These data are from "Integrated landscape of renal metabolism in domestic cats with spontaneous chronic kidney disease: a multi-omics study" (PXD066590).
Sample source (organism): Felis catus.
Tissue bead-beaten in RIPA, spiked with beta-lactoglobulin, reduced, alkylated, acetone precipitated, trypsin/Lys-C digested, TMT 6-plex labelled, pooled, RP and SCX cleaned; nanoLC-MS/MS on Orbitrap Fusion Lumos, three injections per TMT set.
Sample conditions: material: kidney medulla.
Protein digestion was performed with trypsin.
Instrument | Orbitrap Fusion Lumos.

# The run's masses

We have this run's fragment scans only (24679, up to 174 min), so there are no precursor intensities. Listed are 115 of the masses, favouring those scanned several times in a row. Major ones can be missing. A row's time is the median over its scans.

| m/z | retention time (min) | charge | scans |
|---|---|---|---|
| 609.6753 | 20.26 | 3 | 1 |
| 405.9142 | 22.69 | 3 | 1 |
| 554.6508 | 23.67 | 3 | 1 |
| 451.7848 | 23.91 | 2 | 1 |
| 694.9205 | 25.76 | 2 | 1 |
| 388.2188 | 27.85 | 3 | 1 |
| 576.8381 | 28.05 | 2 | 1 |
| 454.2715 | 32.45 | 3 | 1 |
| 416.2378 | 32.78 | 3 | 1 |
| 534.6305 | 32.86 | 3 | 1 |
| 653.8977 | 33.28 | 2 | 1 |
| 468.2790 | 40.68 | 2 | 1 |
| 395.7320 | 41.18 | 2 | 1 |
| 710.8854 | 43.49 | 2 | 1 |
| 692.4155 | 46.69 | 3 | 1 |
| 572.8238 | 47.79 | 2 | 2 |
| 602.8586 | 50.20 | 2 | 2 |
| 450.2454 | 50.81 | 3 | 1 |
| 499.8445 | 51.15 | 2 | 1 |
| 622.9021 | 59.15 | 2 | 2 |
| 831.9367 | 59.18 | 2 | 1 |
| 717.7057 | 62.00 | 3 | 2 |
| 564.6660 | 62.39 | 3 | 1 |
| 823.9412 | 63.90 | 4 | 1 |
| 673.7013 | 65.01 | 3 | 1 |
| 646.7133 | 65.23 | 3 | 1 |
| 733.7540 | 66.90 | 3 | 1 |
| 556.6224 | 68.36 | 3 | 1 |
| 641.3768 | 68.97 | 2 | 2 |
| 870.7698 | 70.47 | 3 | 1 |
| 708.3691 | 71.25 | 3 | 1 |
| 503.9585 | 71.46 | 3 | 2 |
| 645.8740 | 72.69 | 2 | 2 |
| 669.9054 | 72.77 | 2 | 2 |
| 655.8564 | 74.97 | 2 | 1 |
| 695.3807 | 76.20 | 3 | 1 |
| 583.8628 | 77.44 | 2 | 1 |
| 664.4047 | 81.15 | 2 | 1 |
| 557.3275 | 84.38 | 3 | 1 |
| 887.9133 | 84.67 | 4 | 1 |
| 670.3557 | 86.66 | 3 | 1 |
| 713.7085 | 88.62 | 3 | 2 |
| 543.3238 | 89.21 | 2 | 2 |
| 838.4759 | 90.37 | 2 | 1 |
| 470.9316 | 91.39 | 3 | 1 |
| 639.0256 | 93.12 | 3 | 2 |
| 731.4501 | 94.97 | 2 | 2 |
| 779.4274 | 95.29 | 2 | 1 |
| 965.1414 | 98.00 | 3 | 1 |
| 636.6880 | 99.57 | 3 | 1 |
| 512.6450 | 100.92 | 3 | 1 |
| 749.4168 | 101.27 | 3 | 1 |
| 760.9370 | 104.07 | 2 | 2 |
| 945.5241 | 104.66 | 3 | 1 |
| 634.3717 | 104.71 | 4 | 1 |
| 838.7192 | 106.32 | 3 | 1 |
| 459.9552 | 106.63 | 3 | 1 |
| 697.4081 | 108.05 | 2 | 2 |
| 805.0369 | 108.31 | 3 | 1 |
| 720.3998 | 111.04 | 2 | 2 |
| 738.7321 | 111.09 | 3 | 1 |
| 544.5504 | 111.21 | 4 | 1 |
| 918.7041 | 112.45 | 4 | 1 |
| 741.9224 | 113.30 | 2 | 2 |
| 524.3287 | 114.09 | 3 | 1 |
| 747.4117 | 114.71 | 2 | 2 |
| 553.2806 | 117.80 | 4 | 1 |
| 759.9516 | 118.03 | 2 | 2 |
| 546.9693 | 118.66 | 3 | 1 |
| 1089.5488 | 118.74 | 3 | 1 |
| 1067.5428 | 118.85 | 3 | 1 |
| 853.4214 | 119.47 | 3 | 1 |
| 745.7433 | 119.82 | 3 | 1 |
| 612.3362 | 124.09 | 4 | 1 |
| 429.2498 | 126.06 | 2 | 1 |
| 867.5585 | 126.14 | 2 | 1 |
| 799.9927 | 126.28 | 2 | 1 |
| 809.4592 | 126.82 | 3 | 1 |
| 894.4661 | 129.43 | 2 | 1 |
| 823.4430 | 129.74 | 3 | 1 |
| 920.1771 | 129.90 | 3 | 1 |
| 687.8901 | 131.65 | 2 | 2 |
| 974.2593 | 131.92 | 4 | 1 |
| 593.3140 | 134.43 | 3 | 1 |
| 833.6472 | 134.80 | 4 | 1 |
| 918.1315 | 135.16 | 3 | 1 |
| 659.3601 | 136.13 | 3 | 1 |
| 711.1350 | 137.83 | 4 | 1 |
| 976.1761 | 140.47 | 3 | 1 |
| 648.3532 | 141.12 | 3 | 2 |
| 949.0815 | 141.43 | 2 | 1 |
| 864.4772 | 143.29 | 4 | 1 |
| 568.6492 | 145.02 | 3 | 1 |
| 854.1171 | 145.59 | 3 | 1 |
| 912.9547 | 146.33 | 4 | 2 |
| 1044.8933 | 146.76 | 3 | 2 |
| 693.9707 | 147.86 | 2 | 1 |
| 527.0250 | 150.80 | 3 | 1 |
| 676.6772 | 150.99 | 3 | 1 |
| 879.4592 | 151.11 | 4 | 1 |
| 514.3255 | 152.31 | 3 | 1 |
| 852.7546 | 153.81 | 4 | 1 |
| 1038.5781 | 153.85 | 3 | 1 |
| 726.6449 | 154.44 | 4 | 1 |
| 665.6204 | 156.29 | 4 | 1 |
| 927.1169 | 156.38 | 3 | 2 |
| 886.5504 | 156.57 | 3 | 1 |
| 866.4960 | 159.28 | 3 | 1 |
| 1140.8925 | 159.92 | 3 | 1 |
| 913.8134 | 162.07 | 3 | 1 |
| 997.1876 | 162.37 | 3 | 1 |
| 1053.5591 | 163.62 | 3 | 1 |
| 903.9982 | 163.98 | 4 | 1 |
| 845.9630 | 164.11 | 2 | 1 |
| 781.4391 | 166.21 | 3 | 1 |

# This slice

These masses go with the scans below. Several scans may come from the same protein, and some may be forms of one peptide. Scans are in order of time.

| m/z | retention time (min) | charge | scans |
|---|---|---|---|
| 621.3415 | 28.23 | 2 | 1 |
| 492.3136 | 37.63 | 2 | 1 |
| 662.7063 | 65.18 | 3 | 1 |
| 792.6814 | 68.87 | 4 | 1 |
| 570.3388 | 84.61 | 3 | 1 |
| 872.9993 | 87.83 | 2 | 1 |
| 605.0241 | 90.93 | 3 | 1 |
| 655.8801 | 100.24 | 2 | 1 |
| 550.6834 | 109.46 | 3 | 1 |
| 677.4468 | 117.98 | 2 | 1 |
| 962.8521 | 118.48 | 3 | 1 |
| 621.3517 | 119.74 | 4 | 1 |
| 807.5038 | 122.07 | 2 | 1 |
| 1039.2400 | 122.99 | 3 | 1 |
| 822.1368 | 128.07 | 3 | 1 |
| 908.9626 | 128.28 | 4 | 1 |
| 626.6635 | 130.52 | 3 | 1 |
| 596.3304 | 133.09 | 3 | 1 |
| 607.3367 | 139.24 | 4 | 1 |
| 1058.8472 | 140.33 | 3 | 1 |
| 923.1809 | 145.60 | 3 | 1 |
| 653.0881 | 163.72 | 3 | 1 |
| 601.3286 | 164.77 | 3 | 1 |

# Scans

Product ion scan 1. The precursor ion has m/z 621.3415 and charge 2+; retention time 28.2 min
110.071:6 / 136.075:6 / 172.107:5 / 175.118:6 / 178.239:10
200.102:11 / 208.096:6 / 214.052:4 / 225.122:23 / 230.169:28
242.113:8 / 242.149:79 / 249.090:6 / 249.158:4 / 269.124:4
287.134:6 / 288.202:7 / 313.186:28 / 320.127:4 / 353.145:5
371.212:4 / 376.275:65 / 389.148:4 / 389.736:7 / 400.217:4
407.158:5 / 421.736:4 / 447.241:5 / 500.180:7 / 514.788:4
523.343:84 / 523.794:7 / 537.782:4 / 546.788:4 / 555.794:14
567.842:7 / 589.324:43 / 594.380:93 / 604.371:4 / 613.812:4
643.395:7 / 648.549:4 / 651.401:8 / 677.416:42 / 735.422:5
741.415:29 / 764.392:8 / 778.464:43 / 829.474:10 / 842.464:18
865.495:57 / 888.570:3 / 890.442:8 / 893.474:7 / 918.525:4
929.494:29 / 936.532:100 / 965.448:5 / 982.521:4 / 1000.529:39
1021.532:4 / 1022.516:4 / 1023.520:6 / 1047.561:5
Ions assigned:
376.28  y1
523.34  y2
594.38  y3
741.42  y4
371.21  y4++
842.46  y5
421.74  y5++
929.49  y6
1000.53  y7
242.15  b2
313.19  b3
400.22  b4
677.42  y4-CH4SO
778.46  y5-CH4SO
389.74  y5-CH4SO++
865.50  y6-CH4SO
936.53  y7-CH4SO
982.52  y7-H2O
555.79  y8-H2O++
225.12  b2-NH3
172.11  int(QA-CO)
200.10  int(QA)
249.09  int(TM[Oxidation])
269.12  int(QAS-H2O)
287.13  int(QAS)
320.13  int(TM[Oxidation]A)
407.16  int(ASTM[Oxidation])
230.17  cleaved tag
Assignment: IQASTM[Oxidation]AFK[TMT6plex]
Certainty: almost certain, 99%
Source protein: Transgelin (TAGLN2, A0ABI7XMM5)

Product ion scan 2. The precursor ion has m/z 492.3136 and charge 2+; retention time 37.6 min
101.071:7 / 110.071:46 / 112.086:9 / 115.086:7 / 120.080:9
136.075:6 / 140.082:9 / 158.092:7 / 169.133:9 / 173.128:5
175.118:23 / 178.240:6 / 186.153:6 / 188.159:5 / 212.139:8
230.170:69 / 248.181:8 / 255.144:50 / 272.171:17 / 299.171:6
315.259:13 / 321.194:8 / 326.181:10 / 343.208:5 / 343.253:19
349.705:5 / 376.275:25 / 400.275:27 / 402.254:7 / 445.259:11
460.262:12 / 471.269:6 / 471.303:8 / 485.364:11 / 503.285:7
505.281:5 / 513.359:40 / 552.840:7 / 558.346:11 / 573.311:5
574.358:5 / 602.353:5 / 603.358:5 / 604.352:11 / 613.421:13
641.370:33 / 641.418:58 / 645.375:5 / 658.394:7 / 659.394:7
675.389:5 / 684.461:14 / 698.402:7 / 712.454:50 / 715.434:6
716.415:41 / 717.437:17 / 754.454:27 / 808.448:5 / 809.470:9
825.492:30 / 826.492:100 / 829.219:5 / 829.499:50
Ions assigned:
175.12  y1
272.17  y2
343.21  y3
471.27  y4
641.37  y6
343.25  b1
400.28  b2
513.36  b3
641.42  b4
712.45  b5
158.09  y1-NH3
255.14  y2-NH3
326.18  y3-NH3
315.26  a1
485.36  a3
613.42  a4
684.46  a5
299.17  int(GIQ)
101.07  immonium Q
112.09  immonium R-NH3
230.17  cleaved tag
Assignment: [TMT6plex]-LGIQAPR
Certainty: almost certain, 99%
Source protein: Carboxypeptidase N subunit 2 (CPN2, A0ABI7ZCT4)

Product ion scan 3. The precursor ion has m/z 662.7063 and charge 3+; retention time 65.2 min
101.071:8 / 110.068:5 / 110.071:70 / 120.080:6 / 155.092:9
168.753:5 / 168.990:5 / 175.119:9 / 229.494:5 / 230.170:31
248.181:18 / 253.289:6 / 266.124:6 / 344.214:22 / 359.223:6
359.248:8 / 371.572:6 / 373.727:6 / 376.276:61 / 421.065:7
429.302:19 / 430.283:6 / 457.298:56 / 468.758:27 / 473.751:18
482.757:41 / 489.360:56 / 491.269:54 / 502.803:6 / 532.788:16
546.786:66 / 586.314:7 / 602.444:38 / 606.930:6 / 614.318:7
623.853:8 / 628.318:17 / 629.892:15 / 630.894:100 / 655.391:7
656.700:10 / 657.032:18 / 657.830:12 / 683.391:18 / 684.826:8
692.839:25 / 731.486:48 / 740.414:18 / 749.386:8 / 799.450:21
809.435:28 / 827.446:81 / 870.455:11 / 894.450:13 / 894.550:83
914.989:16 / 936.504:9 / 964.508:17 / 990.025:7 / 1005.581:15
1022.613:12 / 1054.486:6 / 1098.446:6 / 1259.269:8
Ions assigned:
376.28  y1
489.36  y2
602.44  y3
731.49  y4
894.55  y5
1022.61  y6
623.85  y8++
344.21  b1
457.30  b2
683.39  b4
740.41  b5
827.45  b6
964.51  b7
482.76  b7++
546.79  b8++
628.32  b9++
692.84  b10++
749.39  b11++
359.25  y1-NH3
1005.58  y6-NH3
502.80  y6-H2O++
809.44  b6-H2O
473.75  b7-H2O++
429.30  a2
799.45  a6
656.70  parent-H2O+++
657.03  parent-NH3+++
266.12  int(HQ)
101.07  immonium Q
110.07  immonium H
230.17  cleaved tag
Assignment: [TMT6plex]-NIPEGSHQYELLK[TMT6plex]
Certainty: almost certain, 99%
Source protein: MOB kinase activator 1B (MOB1B, A0ABI7X7R4)

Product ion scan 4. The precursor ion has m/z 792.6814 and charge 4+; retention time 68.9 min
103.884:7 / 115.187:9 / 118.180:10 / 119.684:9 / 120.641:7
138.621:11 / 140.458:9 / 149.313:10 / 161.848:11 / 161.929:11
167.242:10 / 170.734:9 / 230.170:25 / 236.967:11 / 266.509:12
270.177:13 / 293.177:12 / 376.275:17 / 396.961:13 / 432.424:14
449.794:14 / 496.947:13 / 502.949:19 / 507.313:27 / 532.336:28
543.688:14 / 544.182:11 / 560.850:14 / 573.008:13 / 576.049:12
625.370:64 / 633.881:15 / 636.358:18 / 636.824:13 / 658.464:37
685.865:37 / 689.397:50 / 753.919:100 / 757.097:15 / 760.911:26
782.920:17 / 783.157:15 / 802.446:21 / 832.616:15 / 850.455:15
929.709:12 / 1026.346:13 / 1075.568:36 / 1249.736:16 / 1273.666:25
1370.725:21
Ions assigned:
376.28  y1
507.31  y2
636.36  y3
850.46  y5
1075.57  y7
1273.67  y9
1370.73  y10
685.87  y10++
782.92  y12++
658.46  b2
532.34  b7++
560.85  b8++
1249.74  b9
625.37  b9++
689.40  b10++
753.92  b11++
802.45  b12++
230.17  cleaved tag
Assignment: [TMT6plex]-AK[TMT6plex]PPPGGGEQEPPPPPTPQDVEMK[TMT6plex]
Certainty: almost certain, 99%
Source protein: PCI domain-containing protein (PSMD3, A0ABI7ZCA6)

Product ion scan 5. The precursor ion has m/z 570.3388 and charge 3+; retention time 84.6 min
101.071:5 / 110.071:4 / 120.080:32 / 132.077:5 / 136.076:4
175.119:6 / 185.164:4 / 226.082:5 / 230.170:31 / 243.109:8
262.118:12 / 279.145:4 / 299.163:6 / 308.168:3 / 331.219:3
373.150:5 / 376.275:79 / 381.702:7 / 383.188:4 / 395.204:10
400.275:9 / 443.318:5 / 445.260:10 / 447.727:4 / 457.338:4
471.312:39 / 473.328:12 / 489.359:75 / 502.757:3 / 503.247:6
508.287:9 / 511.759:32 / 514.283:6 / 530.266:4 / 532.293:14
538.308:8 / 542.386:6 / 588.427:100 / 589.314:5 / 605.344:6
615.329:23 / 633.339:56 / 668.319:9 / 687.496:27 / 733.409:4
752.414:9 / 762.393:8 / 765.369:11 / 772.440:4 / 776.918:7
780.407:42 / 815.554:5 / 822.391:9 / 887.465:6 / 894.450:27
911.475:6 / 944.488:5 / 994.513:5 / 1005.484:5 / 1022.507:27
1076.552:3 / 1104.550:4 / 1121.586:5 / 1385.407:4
Ions assigned:
376.28  y1
489.36  y2
588.43  y3
687.50  y4
815.55  y5
331.22  b1
445.26  b2
532.29  b3
633.34  b4
780.41  b5
894.45  b6
1022.51  b7
1121.59  b8
514.28  b3-H2O
615.33  b4-H2O
762.39  b5-H2O
1005.48  b7-NH3
1104.55  b8-NH3
605.34  a4
752.41  a5
994.51  a7
243.11  int(NQ)
262.12  int(FN)
101.07  immonium Q
120.08  immonium F
230.17  cleaved tag
Assignment: [TMT6plex]-TNSTFNQVVLK[TMT6plex]
Certainty: almost certain, 99%
Source protein: Ribosomal protein L18 (RPL18, Q0QEV8)

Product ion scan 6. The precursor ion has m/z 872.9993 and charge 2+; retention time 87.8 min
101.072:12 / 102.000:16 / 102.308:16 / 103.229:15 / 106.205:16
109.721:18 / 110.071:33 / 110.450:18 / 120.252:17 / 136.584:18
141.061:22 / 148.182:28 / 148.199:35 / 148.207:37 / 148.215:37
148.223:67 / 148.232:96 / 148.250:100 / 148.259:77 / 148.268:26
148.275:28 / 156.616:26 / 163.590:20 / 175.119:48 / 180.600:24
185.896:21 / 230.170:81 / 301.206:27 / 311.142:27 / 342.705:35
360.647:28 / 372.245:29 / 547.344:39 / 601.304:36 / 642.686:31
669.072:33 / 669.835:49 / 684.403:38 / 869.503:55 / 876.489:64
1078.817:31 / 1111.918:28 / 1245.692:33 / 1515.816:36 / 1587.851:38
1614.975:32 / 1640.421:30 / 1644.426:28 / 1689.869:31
Ions assigned:
175.12  y1
876.49  y7
1245.69  y11
301.21  b1
372.25  b2
869.50  b7
101.07  immonium Q
230.17  cleaved tag
Assignment: [TMT6plex]-AAQGALQPSLYQIR
Certainty: highly likely, 90%
Source protein: FLII actin remodeling protein (FLII, A0ABI8AFV7)

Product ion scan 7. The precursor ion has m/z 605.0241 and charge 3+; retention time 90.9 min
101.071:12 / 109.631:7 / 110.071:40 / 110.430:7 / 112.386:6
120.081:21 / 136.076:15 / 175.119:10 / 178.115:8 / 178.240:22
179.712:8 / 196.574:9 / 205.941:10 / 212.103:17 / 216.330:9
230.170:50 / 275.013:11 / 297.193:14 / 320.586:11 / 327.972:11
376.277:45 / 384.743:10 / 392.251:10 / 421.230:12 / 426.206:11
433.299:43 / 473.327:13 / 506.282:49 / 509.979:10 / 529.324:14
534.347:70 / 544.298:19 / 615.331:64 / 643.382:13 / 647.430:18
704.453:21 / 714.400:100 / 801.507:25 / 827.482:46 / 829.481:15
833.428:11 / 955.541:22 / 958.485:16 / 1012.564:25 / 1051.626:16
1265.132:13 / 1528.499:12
Ions assigned:
376.28  y1
433.30  y2
534.35  y3
647.43  y4
704.45  y5
801.51  y6
544.30  b3
615.33  b4
714.40  b5
827.48  b6
955.54  b7
1012.56  b8
392.25  y6-H2O++
212.10  int(GPG)
101.07  immonium Q
230.17  cleaved tag
Assignment: [TMT6plex]-NAEAVLQGPGLTGK[TMT6plex]
Certainty: almost certain, 99%
Source protein: FLII actin remodeling protein (FLII, A0ABI8AFV7)

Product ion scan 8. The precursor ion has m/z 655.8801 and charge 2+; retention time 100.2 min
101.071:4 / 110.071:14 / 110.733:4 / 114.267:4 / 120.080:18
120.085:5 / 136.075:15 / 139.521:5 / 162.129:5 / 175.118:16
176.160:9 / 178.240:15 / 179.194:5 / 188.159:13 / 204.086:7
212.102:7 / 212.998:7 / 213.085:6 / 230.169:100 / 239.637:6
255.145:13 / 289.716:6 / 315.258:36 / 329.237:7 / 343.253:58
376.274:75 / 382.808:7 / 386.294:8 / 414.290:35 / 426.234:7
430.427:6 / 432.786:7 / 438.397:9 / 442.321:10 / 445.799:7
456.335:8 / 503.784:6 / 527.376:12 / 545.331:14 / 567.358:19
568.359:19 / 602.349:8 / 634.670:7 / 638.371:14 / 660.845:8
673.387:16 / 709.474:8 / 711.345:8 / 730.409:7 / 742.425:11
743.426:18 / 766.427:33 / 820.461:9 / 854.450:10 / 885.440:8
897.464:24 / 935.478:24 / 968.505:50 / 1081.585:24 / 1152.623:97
Ions assigned:
376.27  y1
638.37  y3
766.43  y5
897.46  y6
968.51  y7
343.25  b1
414.29  b2
545.33  b3
602.35  b4
673.39  b5
820.46  b6
935.48  b7
315.26  a1
386.29  a2
120.08  immonium F
230.17  cleaved tag
Assignment: [TMT6plex]-IAMGAFDK[TMT6plex]
Certainty: almost certain, 99%
Source protein: Medium-chain specific acyl-CoA dehydrogenase, mitochondrial (ALDH1A3, A0ABI7Y1A1)

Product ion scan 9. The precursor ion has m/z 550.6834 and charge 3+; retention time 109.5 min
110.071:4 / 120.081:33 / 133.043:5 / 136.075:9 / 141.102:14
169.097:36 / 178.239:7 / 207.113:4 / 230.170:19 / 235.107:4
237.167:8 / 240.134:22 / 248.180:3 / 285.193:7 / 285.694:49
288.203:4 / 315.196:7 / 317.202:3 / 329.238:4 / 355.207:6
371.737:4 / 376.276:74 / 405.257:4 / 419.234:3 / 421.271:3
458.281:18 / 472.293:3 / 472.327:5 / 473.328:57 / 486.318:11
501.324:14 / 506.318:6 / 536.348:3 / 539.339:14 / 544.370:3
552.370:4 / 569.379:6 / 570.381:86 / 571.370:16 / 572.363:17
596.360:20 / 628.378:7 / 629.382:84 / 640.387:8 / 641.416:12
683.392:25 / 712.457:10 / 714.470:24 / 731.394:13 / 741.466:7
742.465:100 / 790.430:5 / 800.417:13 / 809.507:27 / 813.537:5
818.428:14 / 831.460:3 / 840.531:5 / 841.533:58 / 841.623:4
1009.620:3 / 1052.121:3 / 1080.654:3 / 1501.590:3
Ions assigned:
376.28  y1
473.33  y2
237.17  y2++
570.38  y3
285.69  y3++
641.42  y4
712.46  y5
809.51  y6
405.26  y6++
317.20  b1
501.32  b3
572.36  b4
629.38  b5
742.47  b6
841.53  b7
1009.62  b9
1080.65  b10
552.37  y3-H2O
714.47  a6
813.54  a7
141.10  int(PA-CO)
169.10  int(PA)
240.13  int(PAA)
230.17  cleaved tag
Assignment: [TMT6plex]-SLAAGLVPAAPPK[TMT6plex]
Certainty: almost certain, 99%
Source protein: Microtubule-associated protein (MAP4, A0ABI8AQL9)

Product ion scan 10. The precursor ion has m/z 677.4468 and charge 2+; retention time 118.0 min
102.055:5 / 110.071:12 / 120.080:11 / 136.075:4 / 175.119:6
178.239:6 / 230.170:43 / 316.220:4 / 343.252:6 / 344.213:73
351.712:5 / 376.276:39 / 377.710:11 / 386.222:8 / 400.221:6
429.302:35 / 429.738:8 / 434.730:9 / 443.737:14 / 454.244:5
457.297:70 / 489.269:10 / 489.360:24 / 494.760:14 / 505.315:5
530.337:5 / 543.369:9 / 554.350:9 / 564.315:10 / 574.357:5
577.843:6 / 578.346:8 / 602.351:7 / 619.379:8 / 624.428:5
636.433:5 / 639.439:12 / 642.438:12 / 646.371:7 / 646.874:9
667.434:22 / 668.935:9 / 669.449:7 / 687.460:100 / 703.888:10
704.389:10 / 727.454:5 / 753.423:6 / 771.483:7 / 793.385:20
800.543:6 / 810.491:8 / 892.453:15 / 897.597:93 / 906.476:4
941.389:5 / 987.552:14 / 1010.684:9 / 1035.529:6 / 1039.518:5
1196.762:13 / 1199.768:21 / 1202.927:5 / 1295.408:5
Ions assigned:
376.28  y1
489.36  y2
687.46  y4
800.54  y5
897.60  y6
1010.68  y7
344.21  b1
457.30  b2
554.35  b3
667.43  b4
669.45  y4-H2O
316.22  a1
429.30  a2
639.44  a4
668.94  parent-NH3++
230.17  cleaved tag
Assignment: [TMT6plex]-NIPIPTLK[TMT6plex]
Certainty: almost certain, 98%
Source protein: Tropomodulin 3 (TMOD3, A0ABI7ZNA3)

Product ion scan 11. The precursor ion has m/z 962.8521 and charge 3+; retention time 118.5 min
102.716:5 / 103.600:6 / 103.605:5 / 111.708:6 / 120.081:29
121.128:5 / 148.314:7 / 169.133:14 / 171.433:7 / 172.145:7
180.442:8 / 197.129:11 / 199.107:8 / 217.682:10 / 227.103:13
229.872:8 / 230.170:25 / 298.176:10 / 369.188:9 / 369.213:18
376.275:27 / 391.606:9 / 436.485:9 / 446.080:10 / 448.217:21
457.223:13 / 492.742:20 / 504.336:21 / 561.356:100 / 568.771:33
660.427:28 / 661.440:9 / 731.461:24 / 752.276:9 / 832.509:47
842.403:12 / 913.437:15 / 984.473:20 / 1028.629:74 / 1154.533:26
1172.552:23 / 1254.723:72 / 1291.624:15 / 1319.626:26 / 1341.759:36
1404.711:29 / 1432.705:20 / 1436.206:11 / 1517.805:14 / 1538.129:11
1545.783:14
Ions assigned:
376.28  y1
504.34  y2
561.36  y3
660.43  y4
731.46  y5
832.51  y6
1028.63  y8
1254.72  y10
1341.76  y11
842.40  b8
913.44  b9
457.22  b9++
984.47  b10
492.74  b10++
1172.55  b12
1319.63  b13
1432.71  b14
1545.78  b15
448.22  b9-H2O++
1154.53  b12-H2O
1291.62  a13
1404.71  a14
1517.81  a15
169.13  int(PV-CO)
197.13  int(PV)
199.11  int(PE-CO)
227.10  int(PE)
298.18  int(ISP)
369.21  int(PVTA)
120.08  immonium F
230.17  cleaved tag
Assignment: SLRDEGPSAASTFIISPEPVTAVGQK[TMT6plex]
Certainty: almost certain, 99%
Source protein: Microtubule-associated protein (MAP4, A0ABI8AQL9)

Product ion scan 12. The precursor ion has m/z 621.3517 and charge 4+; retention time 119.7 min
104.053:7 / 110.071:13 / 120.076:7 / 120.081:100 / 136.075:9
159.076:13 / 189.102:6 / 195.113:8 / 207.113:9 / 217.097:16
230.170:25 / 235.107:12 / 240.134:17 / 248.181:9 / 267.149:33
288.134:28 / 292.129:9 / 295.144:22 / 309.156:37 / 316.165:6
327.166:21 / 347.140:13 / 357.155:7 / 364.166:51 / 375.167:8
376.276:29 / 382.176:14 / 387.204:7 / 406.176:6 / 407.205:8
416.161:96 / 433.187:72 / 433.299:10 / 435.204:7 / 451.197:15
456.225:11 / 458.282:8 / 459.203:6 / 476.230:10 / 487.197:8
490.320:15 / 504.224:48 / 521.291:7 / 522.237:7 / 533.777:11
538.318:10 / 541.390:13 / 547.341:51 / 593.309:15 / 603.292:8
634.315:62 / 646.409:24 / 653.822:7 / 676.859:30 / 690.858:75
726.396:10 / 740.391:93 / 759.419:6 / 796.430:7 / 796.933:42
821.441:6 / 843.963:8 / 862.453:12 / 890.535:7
Ions assigned:
376.28  y1
490.32  y2
547.34  y3
646.41  y4
890.54  y6
533.78  b7++
634.32  b9++
690.86  b10++
740.39  b11++
796.93  b12++
862.45  b13++
726.40  b4-NH3
104.05  immonium M
110.07  immonium H
230.17  cleaved tag
Assignment: [TMT6plex]-ELRDHADSNIVIMLVGNK[TMT6plex]
Certainty: almost certain, 99%
Source protein: RAB11B, member RAS oncogene family (A0ABI7ZMD3)

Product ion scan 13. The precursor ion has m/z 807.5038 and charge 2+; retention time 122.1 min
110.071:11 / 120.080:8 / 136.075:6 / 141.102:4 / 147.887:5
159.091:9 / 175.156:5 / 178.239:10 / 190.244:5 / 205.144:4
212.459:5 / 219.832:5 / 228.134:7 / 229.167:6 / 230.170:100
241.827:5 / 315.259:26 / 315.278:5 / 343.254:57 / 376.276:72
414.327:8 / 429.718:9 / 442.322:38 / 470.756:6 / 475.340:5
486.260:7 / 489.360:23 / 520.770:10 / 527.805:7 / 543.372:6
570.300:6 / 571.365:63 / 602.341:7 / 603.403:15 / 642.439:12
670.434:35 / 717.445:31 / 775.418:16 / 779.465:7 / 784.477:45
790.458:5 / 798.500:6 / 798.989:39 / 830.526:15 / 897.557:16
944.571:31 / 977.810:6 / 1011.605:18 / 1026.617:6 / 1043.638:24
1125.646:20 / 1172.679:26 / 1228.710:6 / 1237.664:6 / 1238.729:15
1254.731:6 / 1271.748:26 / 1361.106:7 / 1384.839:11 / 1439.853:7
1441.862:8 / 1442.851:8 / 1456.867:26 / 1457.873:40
Ions assigned:
376.28  y1
489.36  y2
603.40  y3
717.45  y4
830.53  y5
944.57  y6
1043.64  y7
1172.68  y8
1271.75  y9
343.25  b1
442.32  b2
571.37  b3
670.43  b4
784.48  b5
897.56  b6
1011.61  b7
1125.65  b8
1238.73  b9
1026.62  y7-NH3
1254.73  y9-NH3
315.26  a1
414.33  a2
543.37  a3
642.44  a4
798.50  parent-H2O++
798.99  parent-NH3++
228.13  int(NL)
230.17  cleaved tag
Assignment: [TMT6plex]-LVEVNLNNIK[TMT6plex]
Certainty: almost certain, 99%
Source protein: Tropomodulin 3 (TMOD3, A0ABI7ZNA3)

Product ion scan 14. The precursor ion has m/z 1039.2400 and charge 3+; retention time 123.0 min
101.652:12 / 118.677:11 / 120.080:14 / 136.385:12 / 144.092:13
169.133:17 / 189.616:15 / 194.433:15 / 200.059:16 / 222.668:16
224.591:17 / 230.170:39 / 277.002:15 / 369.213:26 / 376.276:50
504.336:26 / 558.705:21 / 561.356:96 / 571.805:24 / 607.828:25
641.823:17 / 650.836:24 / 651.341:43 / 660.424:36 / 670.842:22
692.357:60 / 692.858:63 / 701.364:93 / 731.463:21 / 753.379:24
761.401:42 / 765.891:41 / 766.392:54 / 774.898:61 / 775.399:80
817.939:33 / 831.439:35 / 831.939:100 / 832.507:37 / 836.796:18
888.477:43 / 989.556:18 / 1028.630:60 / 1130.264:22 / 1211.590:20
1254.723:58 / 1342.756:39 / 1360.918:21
Relative to scan 11, the neutral mass is about 229.16 Da heavier. Shared peaks include scan 11's y1, y2, y3, y4, y5, y6, y8 and y10. Shifted by that mass, divided by the ion's charge: scan 11's b9++ to 571.81.
Ions assigned:
376.28  y1
504.34  y2
561.36  y3
660.42  y4
731.46  y5
832.51  y6
1028.63  y8
1254.72  y10
571.81  b9++
650.84  b11++
701.36  b12++
774.90  b13++
831.44  b14++
692.36  b12-H2O++
765.89  b13-H2O++
766.39  b13-NH3++
369.21  int(PVTA)
120.08  immonium F
230.17  cleaved tag
692.86  b12-H2O++ isotope
775.40  b13++ isotope
Assignment: [TMT6plex]-SLRDEGPSAASTFIISPEPVTAVGQK[TMT6plex]
Certainty: almost certain, 99%
Source protein: Microtubule-associated protein (MAP4, A0ABI8AQL9)

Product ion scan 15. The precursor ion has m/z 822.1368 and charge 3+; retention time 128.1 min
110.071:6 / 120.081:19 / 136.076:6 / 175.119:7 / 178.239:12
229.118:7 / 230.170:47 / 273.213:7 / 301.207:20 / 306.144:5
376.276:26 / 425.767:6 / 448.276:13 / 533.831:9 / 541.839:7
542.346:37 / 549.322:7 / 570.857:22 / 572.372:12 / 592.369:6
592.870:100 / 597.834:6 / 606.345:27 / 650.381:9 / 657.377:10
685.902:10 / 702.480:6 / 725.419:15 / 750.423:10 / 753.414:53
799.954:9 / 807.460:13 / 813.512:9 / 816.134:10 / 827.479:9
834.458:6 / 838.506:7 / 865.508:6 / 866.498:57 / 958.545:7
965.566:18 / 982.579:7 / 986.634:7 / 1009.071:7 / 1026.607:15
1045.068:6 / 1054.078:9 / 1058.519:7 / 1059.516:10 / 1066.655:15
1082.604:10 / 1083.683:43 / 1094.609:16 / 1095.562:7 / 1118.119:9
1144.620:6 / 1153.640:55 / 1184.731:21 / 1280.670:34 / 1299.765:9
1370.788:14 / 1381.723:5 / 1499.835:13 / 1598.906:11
Ions assigned:
376.28  y1
702.48  y4
986.63  y7
1083.68  y8
542.35  y8++
1184.73  y9
592.87  y9++
1299.77  y10
650.38  y10++
1370.79  y11
685.90  y11++
1499.84  y12
750.42  y12++
1598.91  y13
799.95  y13++
958.55  y16++
1009.07  y17++
1082.60  y18++
301.21  b1
448.28  b2
549.32  b3
606.35  b4
753.41  b5
866.50  b6
965.57  b7
1094.61  b8
1280.67  b10
1381.72  b11
1045.07  b18++
572.37  y3-NH3
813.51  y5-NH3
1066.66  y8-NH3
533.83  y8-NH3++
273.21  a1
725.42  a5
838.51  a6
816.13  parent-H2O+++
229.12  int(VE)
306.14  int(FTG)
120.08  immonium F
230.17  cleaved tag
Assignment: [TMT6plex]-AFTGFIVEADTPGVQIGRK[TMT6plex]
Certainty: almost certain, 99%
Source protein: Medium-chain specific acyl-CoA dehydrogenase, mitochondrial (ALDH1A3, A0ABI7Y1A1)

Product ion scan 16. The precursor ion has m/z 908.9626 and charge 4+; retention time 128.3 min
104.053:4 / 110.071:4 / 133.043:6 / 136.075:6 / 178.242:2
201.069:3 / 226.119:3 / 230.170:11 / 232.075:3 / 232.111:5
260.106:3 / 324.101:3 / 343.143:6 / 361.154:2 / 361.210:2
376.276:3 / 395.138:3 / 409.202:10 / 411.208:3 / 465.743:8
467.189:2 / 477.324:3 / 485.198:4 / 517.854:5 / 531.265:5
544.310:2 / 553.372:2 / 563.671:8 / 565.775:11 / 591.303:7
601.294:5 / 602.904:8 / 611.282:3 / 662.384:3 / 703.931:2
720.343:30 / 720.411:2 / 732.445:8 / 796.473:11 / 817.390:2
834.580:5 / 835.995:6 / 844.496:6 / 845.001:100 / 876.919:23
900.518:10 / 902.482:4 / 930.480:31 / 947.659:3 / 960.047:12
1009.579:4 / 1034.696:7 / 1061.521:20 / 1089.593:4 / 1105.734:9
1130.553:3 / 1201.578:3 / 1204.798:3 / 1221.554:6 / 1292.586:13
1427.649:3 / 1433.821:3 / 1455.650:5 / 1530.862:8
Ions assigned:
376.28  y1
477.32  y2
834.58  y3
947.66  y4
1034.70  y5
517.85  y5++
1105.73  y6
553.37  y6++
1204.80  y7
602.90  y7++
703.93  y9++
732.45  y10++
796.47  y12++
845.00  y13++
563.67  y13+++
960.05  y15++
1009.58  y16++
1089.59  y17++
361.21  b1
591.30  b3
720.34  b4
817.39  b5
930.48  b6
1061.52  b7
1221.55  b8
1292.59  b9
1455.65  b10
836.00  y13-H2O++
900.52  y14-H2O++
902.48  a6
1427.65  a10
226.12  int(PGA)
232.08  int(C[Carbamidomethyl]A)
232.11  int(C[Carbamidomethyl]V-CO)
260.11  int(C[Carbamidomethyl]V)
324.10  int(YC[Carbamidomethyl])
343.14  int(C[Carbamidomethyl]VT-H2O)
361.15  int(C[Carbamidomethyl]VT)
395.14  int(C[Carbamidomethyl]AY)
485.20  int(PGAGSD)
104.05  immonium M
133.04  immonium C(cam)
136.08  immonium Y
230.17  cleaved tag
Assignment: [TMT6plex]-MTEEPLMC[Carbamidomethyl]AYC[Carbamidomethyl]VTEPGAGSDVASIK[TMT6plex]TK[TMT6plex]
Certainty: almost certain, 99%
Source protein: Medium-chain specific acyl-CoA dehydrogenase, mitochondrial (ALDH1A3, A0ABI7Y1A1)

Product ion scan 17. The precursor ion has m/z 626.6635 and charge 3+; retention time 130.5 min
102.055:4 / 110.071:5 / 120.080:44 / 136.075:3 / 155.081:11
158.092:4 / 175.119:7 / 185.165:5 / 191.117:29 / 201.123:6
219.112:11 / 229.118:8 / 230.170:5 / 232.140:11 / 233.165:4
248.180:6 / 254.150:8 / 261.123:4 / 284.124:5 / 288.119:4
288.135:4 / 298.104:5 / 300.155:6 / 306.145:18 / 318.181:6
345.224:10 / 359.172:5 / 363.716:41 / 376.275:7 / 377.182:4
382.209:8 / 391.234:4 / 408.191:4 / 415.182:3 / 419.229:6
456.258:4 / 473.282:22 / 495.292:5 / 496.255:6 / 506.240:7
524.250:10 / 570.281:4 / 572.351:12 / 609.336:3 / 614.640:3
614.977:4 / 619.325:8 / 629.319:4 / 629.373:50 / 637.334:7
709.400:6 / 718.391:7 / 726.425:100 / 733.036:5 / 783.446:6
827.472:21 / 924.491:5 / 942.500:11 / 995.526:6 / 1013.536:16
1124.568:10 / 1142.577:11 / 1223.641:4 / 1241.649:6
Ions assigned:
175.12  y1
232.14  y2
345.22  y3
473.28  y4
572.35  y5
629.37  y6
726.43  y7
363.72  y7++
827.47  y8
942.50  y9
1013.54  y10
1142.58  y11
1241.65  y12
219.11  b2
377.18  b4
524.25  b5
637.33  b6
158.09  y1-NH3
456.26  y4-NH3
709.40  y7-NH3
924.49  y9-H2O
995.53  y10-H2O
1124.57  y11-H2O
1223.64  y12-H2O
359.17  b4-H2O
506.24  b5-H2O
619.33  b6-H2O
718.39  b7-H2O
191.12  a2
496.26  a5
609.34  a6
155.08  int(PG)
201.12  int(VE-CO)
229.12  int(VE)
254.15  int(PGV)
288.12  int(ADT)
288.14  int(FTG-H2O)
300.16  int(VEA)
306.15  int(FTG)
318.18  int(GFI)
382.21  int(PGVQ)
415.18  int(VEAD)
419.23  int(TGFI)
495.29  int(PGVQI)
102.06  immonium E
120.08  immonium F
Assignment: AFTGFIVEADTPGVQIGR
Certainty: almost certain, 99%
Source protein: Medium-chain specific acyl-CoA dehydrogenase, mitochondrial (ALDH1A3, A0ABI7Y1A1)

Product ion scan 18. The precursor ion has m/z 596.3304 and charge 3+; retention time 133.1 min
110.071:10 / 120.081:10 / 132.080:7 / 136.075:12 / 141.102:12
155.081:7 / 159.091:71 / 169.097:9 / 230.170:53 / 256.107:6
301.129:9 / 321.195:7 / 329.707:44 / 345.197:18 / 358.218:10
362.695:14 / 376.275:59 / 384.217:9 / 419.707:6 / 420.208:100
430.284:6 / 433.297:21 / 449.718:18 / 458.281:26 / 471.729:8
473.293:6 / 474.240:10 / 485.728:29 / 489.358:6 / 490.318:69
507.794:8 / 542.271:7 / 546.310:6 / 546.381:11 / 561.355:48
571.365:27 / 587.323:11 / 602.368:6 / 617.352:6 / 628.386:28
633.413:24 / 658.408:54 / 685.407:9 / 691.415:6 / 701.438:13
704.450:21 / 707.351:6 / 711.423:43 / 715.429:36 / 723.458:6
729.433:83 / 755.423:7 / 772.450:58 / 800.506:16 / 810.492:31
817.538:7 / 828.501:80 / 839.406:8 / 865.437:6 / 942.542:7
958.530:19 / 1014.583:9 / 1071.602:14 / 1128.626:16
Ions assigned:
376.28  y1
433.30  y2
546.38  y3
633.41  y4
704.45  y5
817.54  y6
474.24  b2
587.32  b3
362.70  b4++
839.41  b5
420.21  b5++
485.73  b6++
542.27  b7++
800.51  y6-NH3
110.07  immonium H
230.17  cleaved tag
Assignment: [TMT6plex]-EDLHDMLASLGK[TMT6plex]
Certainty: almost certain, 98%
Source protein: EF-hand domain-containing protein (COX11, A0ABI7WII9)
Probably mixed in: [TMT6plex]-DLLGTVWGGPANK[TMT6plex] (3+), giving b2 458.28, y2 490.32, y3 561.36, b3 571.37, b4 628.39, y4 658.41, y5 715.43, b5 729.43, y6 772.45, b6 828.50, y7 958.53, b7 1014.58, b8 1071.60, b9 1128.63

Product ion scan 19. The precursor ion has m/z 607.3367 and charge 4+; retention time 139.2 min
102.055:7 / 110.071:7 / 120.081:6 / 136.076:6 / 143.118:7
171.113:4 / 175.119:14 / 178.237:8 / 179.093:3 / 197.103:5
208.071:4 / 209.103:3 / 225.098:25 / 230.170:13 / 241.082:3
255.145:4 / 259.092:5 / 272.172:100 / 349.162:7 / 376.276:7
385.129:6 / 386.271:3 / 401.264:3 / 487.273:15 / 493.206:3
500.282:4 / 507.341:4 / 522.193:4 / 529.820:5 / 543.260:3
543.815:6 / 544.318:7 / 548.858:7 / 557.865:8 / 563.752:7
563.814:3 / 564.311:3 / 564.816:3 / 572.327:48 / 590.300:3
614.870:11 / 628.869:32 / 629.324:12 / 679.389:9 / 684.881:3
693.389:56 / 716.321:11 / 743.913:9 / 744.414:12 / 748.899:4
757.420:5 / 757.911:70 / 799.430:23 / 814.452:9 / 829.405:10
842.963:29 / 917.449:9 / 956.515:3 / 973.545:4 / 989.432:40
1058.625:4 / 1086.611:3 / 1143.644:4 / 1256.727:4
Ions assigned:
175.12  y1
272.17  y2
500.28  y4
629.32  y5
799.43  y7
386.27  b1
973.55  b6
487.27  b6++
543.82  b7++
1143.64  b8
572.33  b8++
1256.73  b9
628.87  b9++
693.39  b10++
757.91  b11++
814.45  b12++
842.96  b13++
255.15  y2-NH3
956.52  b6-NH3
563.81  b8-NH3++
684.88  b10-NH3++
748.90  b11-H2O++
143.12  int(LG-CO)
171.11  int(LG)
241.08  int(EE-H2O)
259.09  int(EE)
102.06  immonium E
120.08  immonium F
230.17  cleaved tag
544.32  b7++ isotope
564.31  b8-NH3++ isotope
564.82  b8-NH3++ 2nd isotope
Assignment: [TMT6plex]-RPFTQNLGLEELGIELDPR
Certainty: almost certain, 99%
Source protein: Dihydrolipoyl dehydrogenase (DLD, A0ABI7X6D9)

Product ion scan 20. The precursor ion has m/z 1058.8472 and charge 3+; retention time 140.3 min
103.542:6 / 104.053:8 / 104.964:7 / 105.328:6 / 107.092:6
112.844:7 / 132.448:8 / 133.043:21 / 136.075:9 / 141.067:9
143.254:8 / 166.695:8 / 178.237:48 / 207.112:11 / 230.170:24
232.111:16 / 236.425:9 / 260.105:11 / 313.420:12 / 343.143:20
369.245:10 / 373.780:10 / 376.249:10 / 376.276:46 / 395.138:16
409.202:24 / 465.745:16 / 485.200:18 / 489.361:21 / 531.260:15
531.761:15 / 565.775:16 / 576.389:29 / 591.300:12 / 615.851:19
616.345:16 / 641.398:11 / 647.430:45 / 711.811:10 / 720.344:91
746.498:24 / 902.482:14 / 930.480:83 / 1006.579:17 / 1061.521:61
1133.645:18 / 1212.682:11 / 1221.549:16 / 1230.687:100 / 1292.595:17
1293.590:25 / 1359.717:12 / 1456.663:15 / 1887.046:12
Compared with scan 16, the neutral mass is about 458.30 Da lighter. The peaks in common include scan 16's b3, b4, b6, b7, b8, b9 and y1. Moved by the same mass, divided by the ion's charge: that scan's y4 to 489.36 (y2 here), y5 to 576.39 (y3 here), y6 to 647.43 (y4 here), y7 to 746.50 (y5 here), y13++ to 615.85 (y11++ here).
Ions assigned:
376.28  y1
489.36  y2
576.39  y3
647.43  y4
746.50  y5
1133.65  y10
1230.69  y11
615.85  y11++
1359.72  y12
591.30  b3
720.34  b4
930.48  b6
1061.52  b7
1221.55  b8
1292.60  b9
1212.68  y11-H2O
902.48  a6
232.11  int(C[Carbamidomethyl]V-CO)
260.11  int(C[Carbamidomethyl]V)
395.14  int(C[Carbamidomethyl]AY)
485.20  int(PGAGSD)
104.05  immonium M
133.04  immonium C(cam)
136.08  immonium Y
230.17  cleaved tag
1293.59  b9 isotope
Assignment: [TMT6plex]-MTEEPLMC[Carbamidomethyl]AYC[Carbamidomethyl]VTEPGAGSDVASIK[TMT6plex]
Certainty: almost certain, 99%
Source protein: Medium-chain specific acyl-CoA dehydrogenase, mitochondrial (ALDH1A3, A0ABI7Y1A1)

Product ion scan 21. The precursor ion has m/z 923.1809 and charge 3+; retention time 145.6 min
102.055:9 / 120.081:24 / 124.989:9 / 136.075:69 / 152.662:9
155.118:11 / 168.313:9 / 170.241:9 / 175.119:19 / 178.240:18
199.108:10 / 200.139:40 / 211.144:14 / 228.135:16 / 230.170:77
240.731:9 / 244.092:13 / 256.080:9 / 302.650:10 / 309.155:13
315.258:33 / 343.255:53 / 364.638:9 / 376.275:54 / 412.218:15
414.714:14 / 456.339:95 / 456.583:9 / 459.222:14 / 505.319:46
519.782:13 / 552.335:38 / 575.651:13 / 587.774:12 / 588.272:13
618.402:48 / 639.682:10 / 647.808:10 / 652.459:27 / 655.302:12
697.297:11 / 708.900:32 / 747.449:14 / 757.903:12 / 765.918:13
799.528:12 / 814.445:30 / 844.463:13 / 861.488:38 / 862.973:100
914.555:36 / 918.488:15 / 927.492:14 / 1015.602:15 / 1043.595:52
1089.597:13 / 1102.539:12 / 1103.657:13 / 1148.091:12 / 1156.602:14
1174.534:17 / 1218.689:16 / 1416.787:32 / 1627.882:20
Ions assigned:
175.12  y1
1103.66  y7
552.34  y7++
1218.69  y8
1416.79  y10
708.90  y10++
765.92  y11++
1627.88  y12
814.45  y12++
862.97  y13++
927.49  y14++
1156.60  y18++
343.26  b1
456.34  b2
652.46  b4
799.53  b5
914.56  b6
1043.60  b7
918.49  y14-H2O++
1148.09  y18-NH3++
315.26  a1
1015.60  a7
199.11  int(PT)
211.14  int(LP)
309.16  int(PPN)
459.22  int(PVFD)
102.06  immonium E
120.08  immonium F
230.17  cleaved tag
Assignment: [TMT6plex]-ILPVFDEPPNPTDVEETLK[TMT6plex]R
Certainty: almost certain, 99%
Source protein: Tropomodulin 3 (TMOD3, A0ABI7ZNA3)

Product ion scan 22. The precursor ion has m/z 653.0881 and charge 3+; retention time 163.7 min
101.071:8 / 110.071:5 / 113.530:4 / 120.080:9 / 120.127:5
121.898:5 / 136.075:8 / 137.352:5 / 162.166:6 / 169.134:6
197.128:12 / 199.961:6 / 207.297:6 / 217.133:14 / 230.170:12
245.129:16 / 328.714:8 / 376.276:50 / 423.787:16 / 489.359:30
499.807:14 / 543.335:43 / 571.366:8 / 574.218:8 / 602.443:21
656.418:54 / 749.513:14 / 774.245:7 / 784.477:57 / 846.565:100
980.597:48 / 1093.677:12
Ions assigned:
376.28  y1
489.36  y2
602.44  y3
749.51  y4
846.57  y5
423.79  y5++
543.34  b3
656.42  b4
784.48  b5
980.60  b7-H2O
1093.68  b8-H2O
217.13  int(PF-CO)
245.13  int(PF)
101.07  immonium Q
120.08  immonium F
230.17  cleaved tag
Assignment: [TMT6plex]-EALLQITIPFLLK[TMT6plex]
Certainty: almost certain, 99%
Source protein: PH domain-containing protein (NIBAN2, A0ABI7ZUD5)

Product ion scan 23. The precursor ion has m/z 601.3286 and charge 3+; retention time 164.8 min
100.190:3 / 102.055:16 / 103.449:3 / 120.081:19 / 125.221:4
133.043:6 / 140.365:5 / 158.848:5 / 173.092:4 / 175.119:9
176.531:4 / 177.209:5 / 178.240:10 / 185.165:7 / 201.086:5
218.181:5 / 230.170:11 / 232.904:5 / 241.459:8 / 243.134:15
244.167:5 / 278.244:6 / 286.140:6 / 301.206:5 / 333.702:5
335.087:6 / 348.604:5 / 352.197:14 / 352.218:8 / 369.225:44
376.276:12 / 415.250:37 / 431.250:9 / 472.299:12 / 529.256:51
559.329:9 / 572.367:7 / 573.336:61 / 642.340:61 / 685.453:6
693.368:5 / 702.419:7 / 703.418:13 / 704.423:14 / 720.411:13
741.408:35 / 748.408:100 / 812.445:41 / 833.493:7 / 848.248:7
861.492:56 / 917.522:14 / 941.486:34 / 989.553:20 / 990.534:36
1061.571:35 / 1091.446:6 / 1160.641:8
Ions assigned:
175.12  y1
369.23  y3
529.26  y4
642.34  y5
741.41  y6
812.45  y7
941.49  y8
472.30  b2
748.41  b4
861.49  b5
990.53  b6
1061.57  b7
1160.64  b8
352.20  y3-NH3
720.41  a4
833.49  a5
173.09  int(EA-CO)
201.09  int(EA)
243.13  int(LE)
102.06  immonium E
120.08  immonium F
133.04  immonium C(cam)
230.17  cleaved tag
Assignment: [TMT6plex]-IEEFLEAVLC[Carbamidomethyl]PPR
Certainty: almost certain, 99%
Source protein: Chloride intracellular channel protein (CLIC1, A0ABI7Y7D5)

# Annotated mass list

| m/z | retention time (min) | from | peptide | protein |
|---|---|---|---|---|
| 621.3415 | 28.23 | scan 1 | IQASTM[Oxidation]AFK[TMT6plex] | TAGLN2 |
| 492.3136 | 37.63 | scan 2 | [TMT6plex]-LGIQAPR | CPN2 |
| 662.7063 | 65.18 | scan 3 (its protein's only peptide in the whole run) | [TMT6plex]-NIPEGSHQYELLK[TMT6plex] | MOB1B (rests on one peptide) |
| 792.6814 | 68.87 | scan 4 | [TMT6plex]-AK[TMT6plex]PPPGGGEQEPPPPPTPQDVEMK[TMT6plex] | PSMD3 |
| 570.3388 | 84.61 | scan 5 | [TMT6plex]-TNSTFNQVVLK[TMT6plex] | RPL18 |
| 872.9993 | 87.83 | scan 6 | [TMT6plex]-AAQGALQPSLYQIR | FLII |
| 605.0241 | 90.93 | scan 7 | [TMT6plex]-NAEAVLQGPGLTGK[TMT6plex] | FLII |
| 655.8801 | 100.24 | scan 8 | [TMT6plex]-IAMGAFDK[TMT6plex] | ALDH1A3 |
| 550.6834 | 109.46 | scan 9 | [TMT6plex]-SLAAGLVPAAPPK[TMT6plex] | MAP4 |
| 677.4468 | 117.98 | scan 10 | [TMT6plex]-NIPIPTLK[TMT6plex] | TMOD3 |
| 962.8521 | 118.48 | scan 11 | SLRDEGPSAASTFIISPEPVTAVGQK[TMT6plex] | MAP4 |
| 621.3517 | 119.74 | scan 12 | [TMT6plex]-ELRDHADSNIVIMLVGNK[TMT6plex] | RAB11B, member RAS oncogene family (A0ABI7ZMD3) |
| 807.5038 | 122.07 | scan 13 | [TMT6plex]-LVEVNLNNIK[TMT6plex] | TMOD3 |
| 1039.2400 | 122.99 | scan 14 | [TMT6plex]-SLRDEGPSAASTFIISPEPVTAVGQK[TMT6plex] | MAP4 |
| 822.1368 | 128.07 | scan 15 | [TMT6plex]-AFTGFIVEADTPGVQIGRK[TMT6plex] | ALDH1A3 |
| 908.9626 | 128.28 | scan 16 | [TMT6plex]-MTEEPLMC[Carbamidomethyl]AYC[Carbamidomethyl]VTEPGAGSDVASIK[TMT6plex]TK[TMT6plex] | ALDH1A3 |
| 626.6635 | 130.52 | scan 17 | AFTGFIVEADTPGVQIGR | ALDH1A3 |
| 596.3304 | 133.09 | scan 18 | [TMT6plex]-EDLHDMLASLGK[TMT6plex] | COX11 |
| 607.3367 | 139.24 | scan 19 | [TMT6plex]-RPFTQNLGLEELGIELDPR | DLD |
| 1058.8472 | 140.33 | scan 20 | [TMT6plex]-MTEEPLMC[Carbamidomethyl]AYC[Carbamidomethyl]VTEPGAGSDVASIK[TMT6plex] | ALDH1A3 |
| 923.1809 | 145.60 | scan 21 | [TMT6plex]-ILPVFDEPPNPTDVEETLK[TMT6plex]R | TMOD3 |
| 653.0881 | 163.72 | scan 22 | [TMT6plex]-EALLQITIPFLLK[TMT6plex] | NIBAN2 |
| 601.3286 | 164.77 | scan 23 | [TMT6plex]-IEEFLEAVLC[Carbamidomethyl]PPR | CLIC1 |

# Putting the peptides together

- Scans 6 and 7: 2 peptides of FLII actin remodeling protein (FLII, A0ABI8AFV7). These scans cover residues 824-837 and 1026-1039 of its 1276 residues.
- Scans 8, 15, 16, 17 and 20: 5 peptides of Medium-chain specific acyl-CoA dehydrogenase, mitochondrial (ALDH1A3, A0ABI7Y1A1). These scans cover residues 209-235, 278-296 and 332-339 of its 481 residues.
- Scans 9, 11 and 14: 2 peptides of Microtubule-associated protein (MAP4, A0ABI8AQL9). These scans cover residues 592-617 and 725-737 of its 1134 residues.
- Scans 10, 13 and 21: 3 peptides of Tropomodulin 3 (TMOD3, A0ABI7ZNA3). These scans cover residues 173-192 and 200-217 of its 352 residues.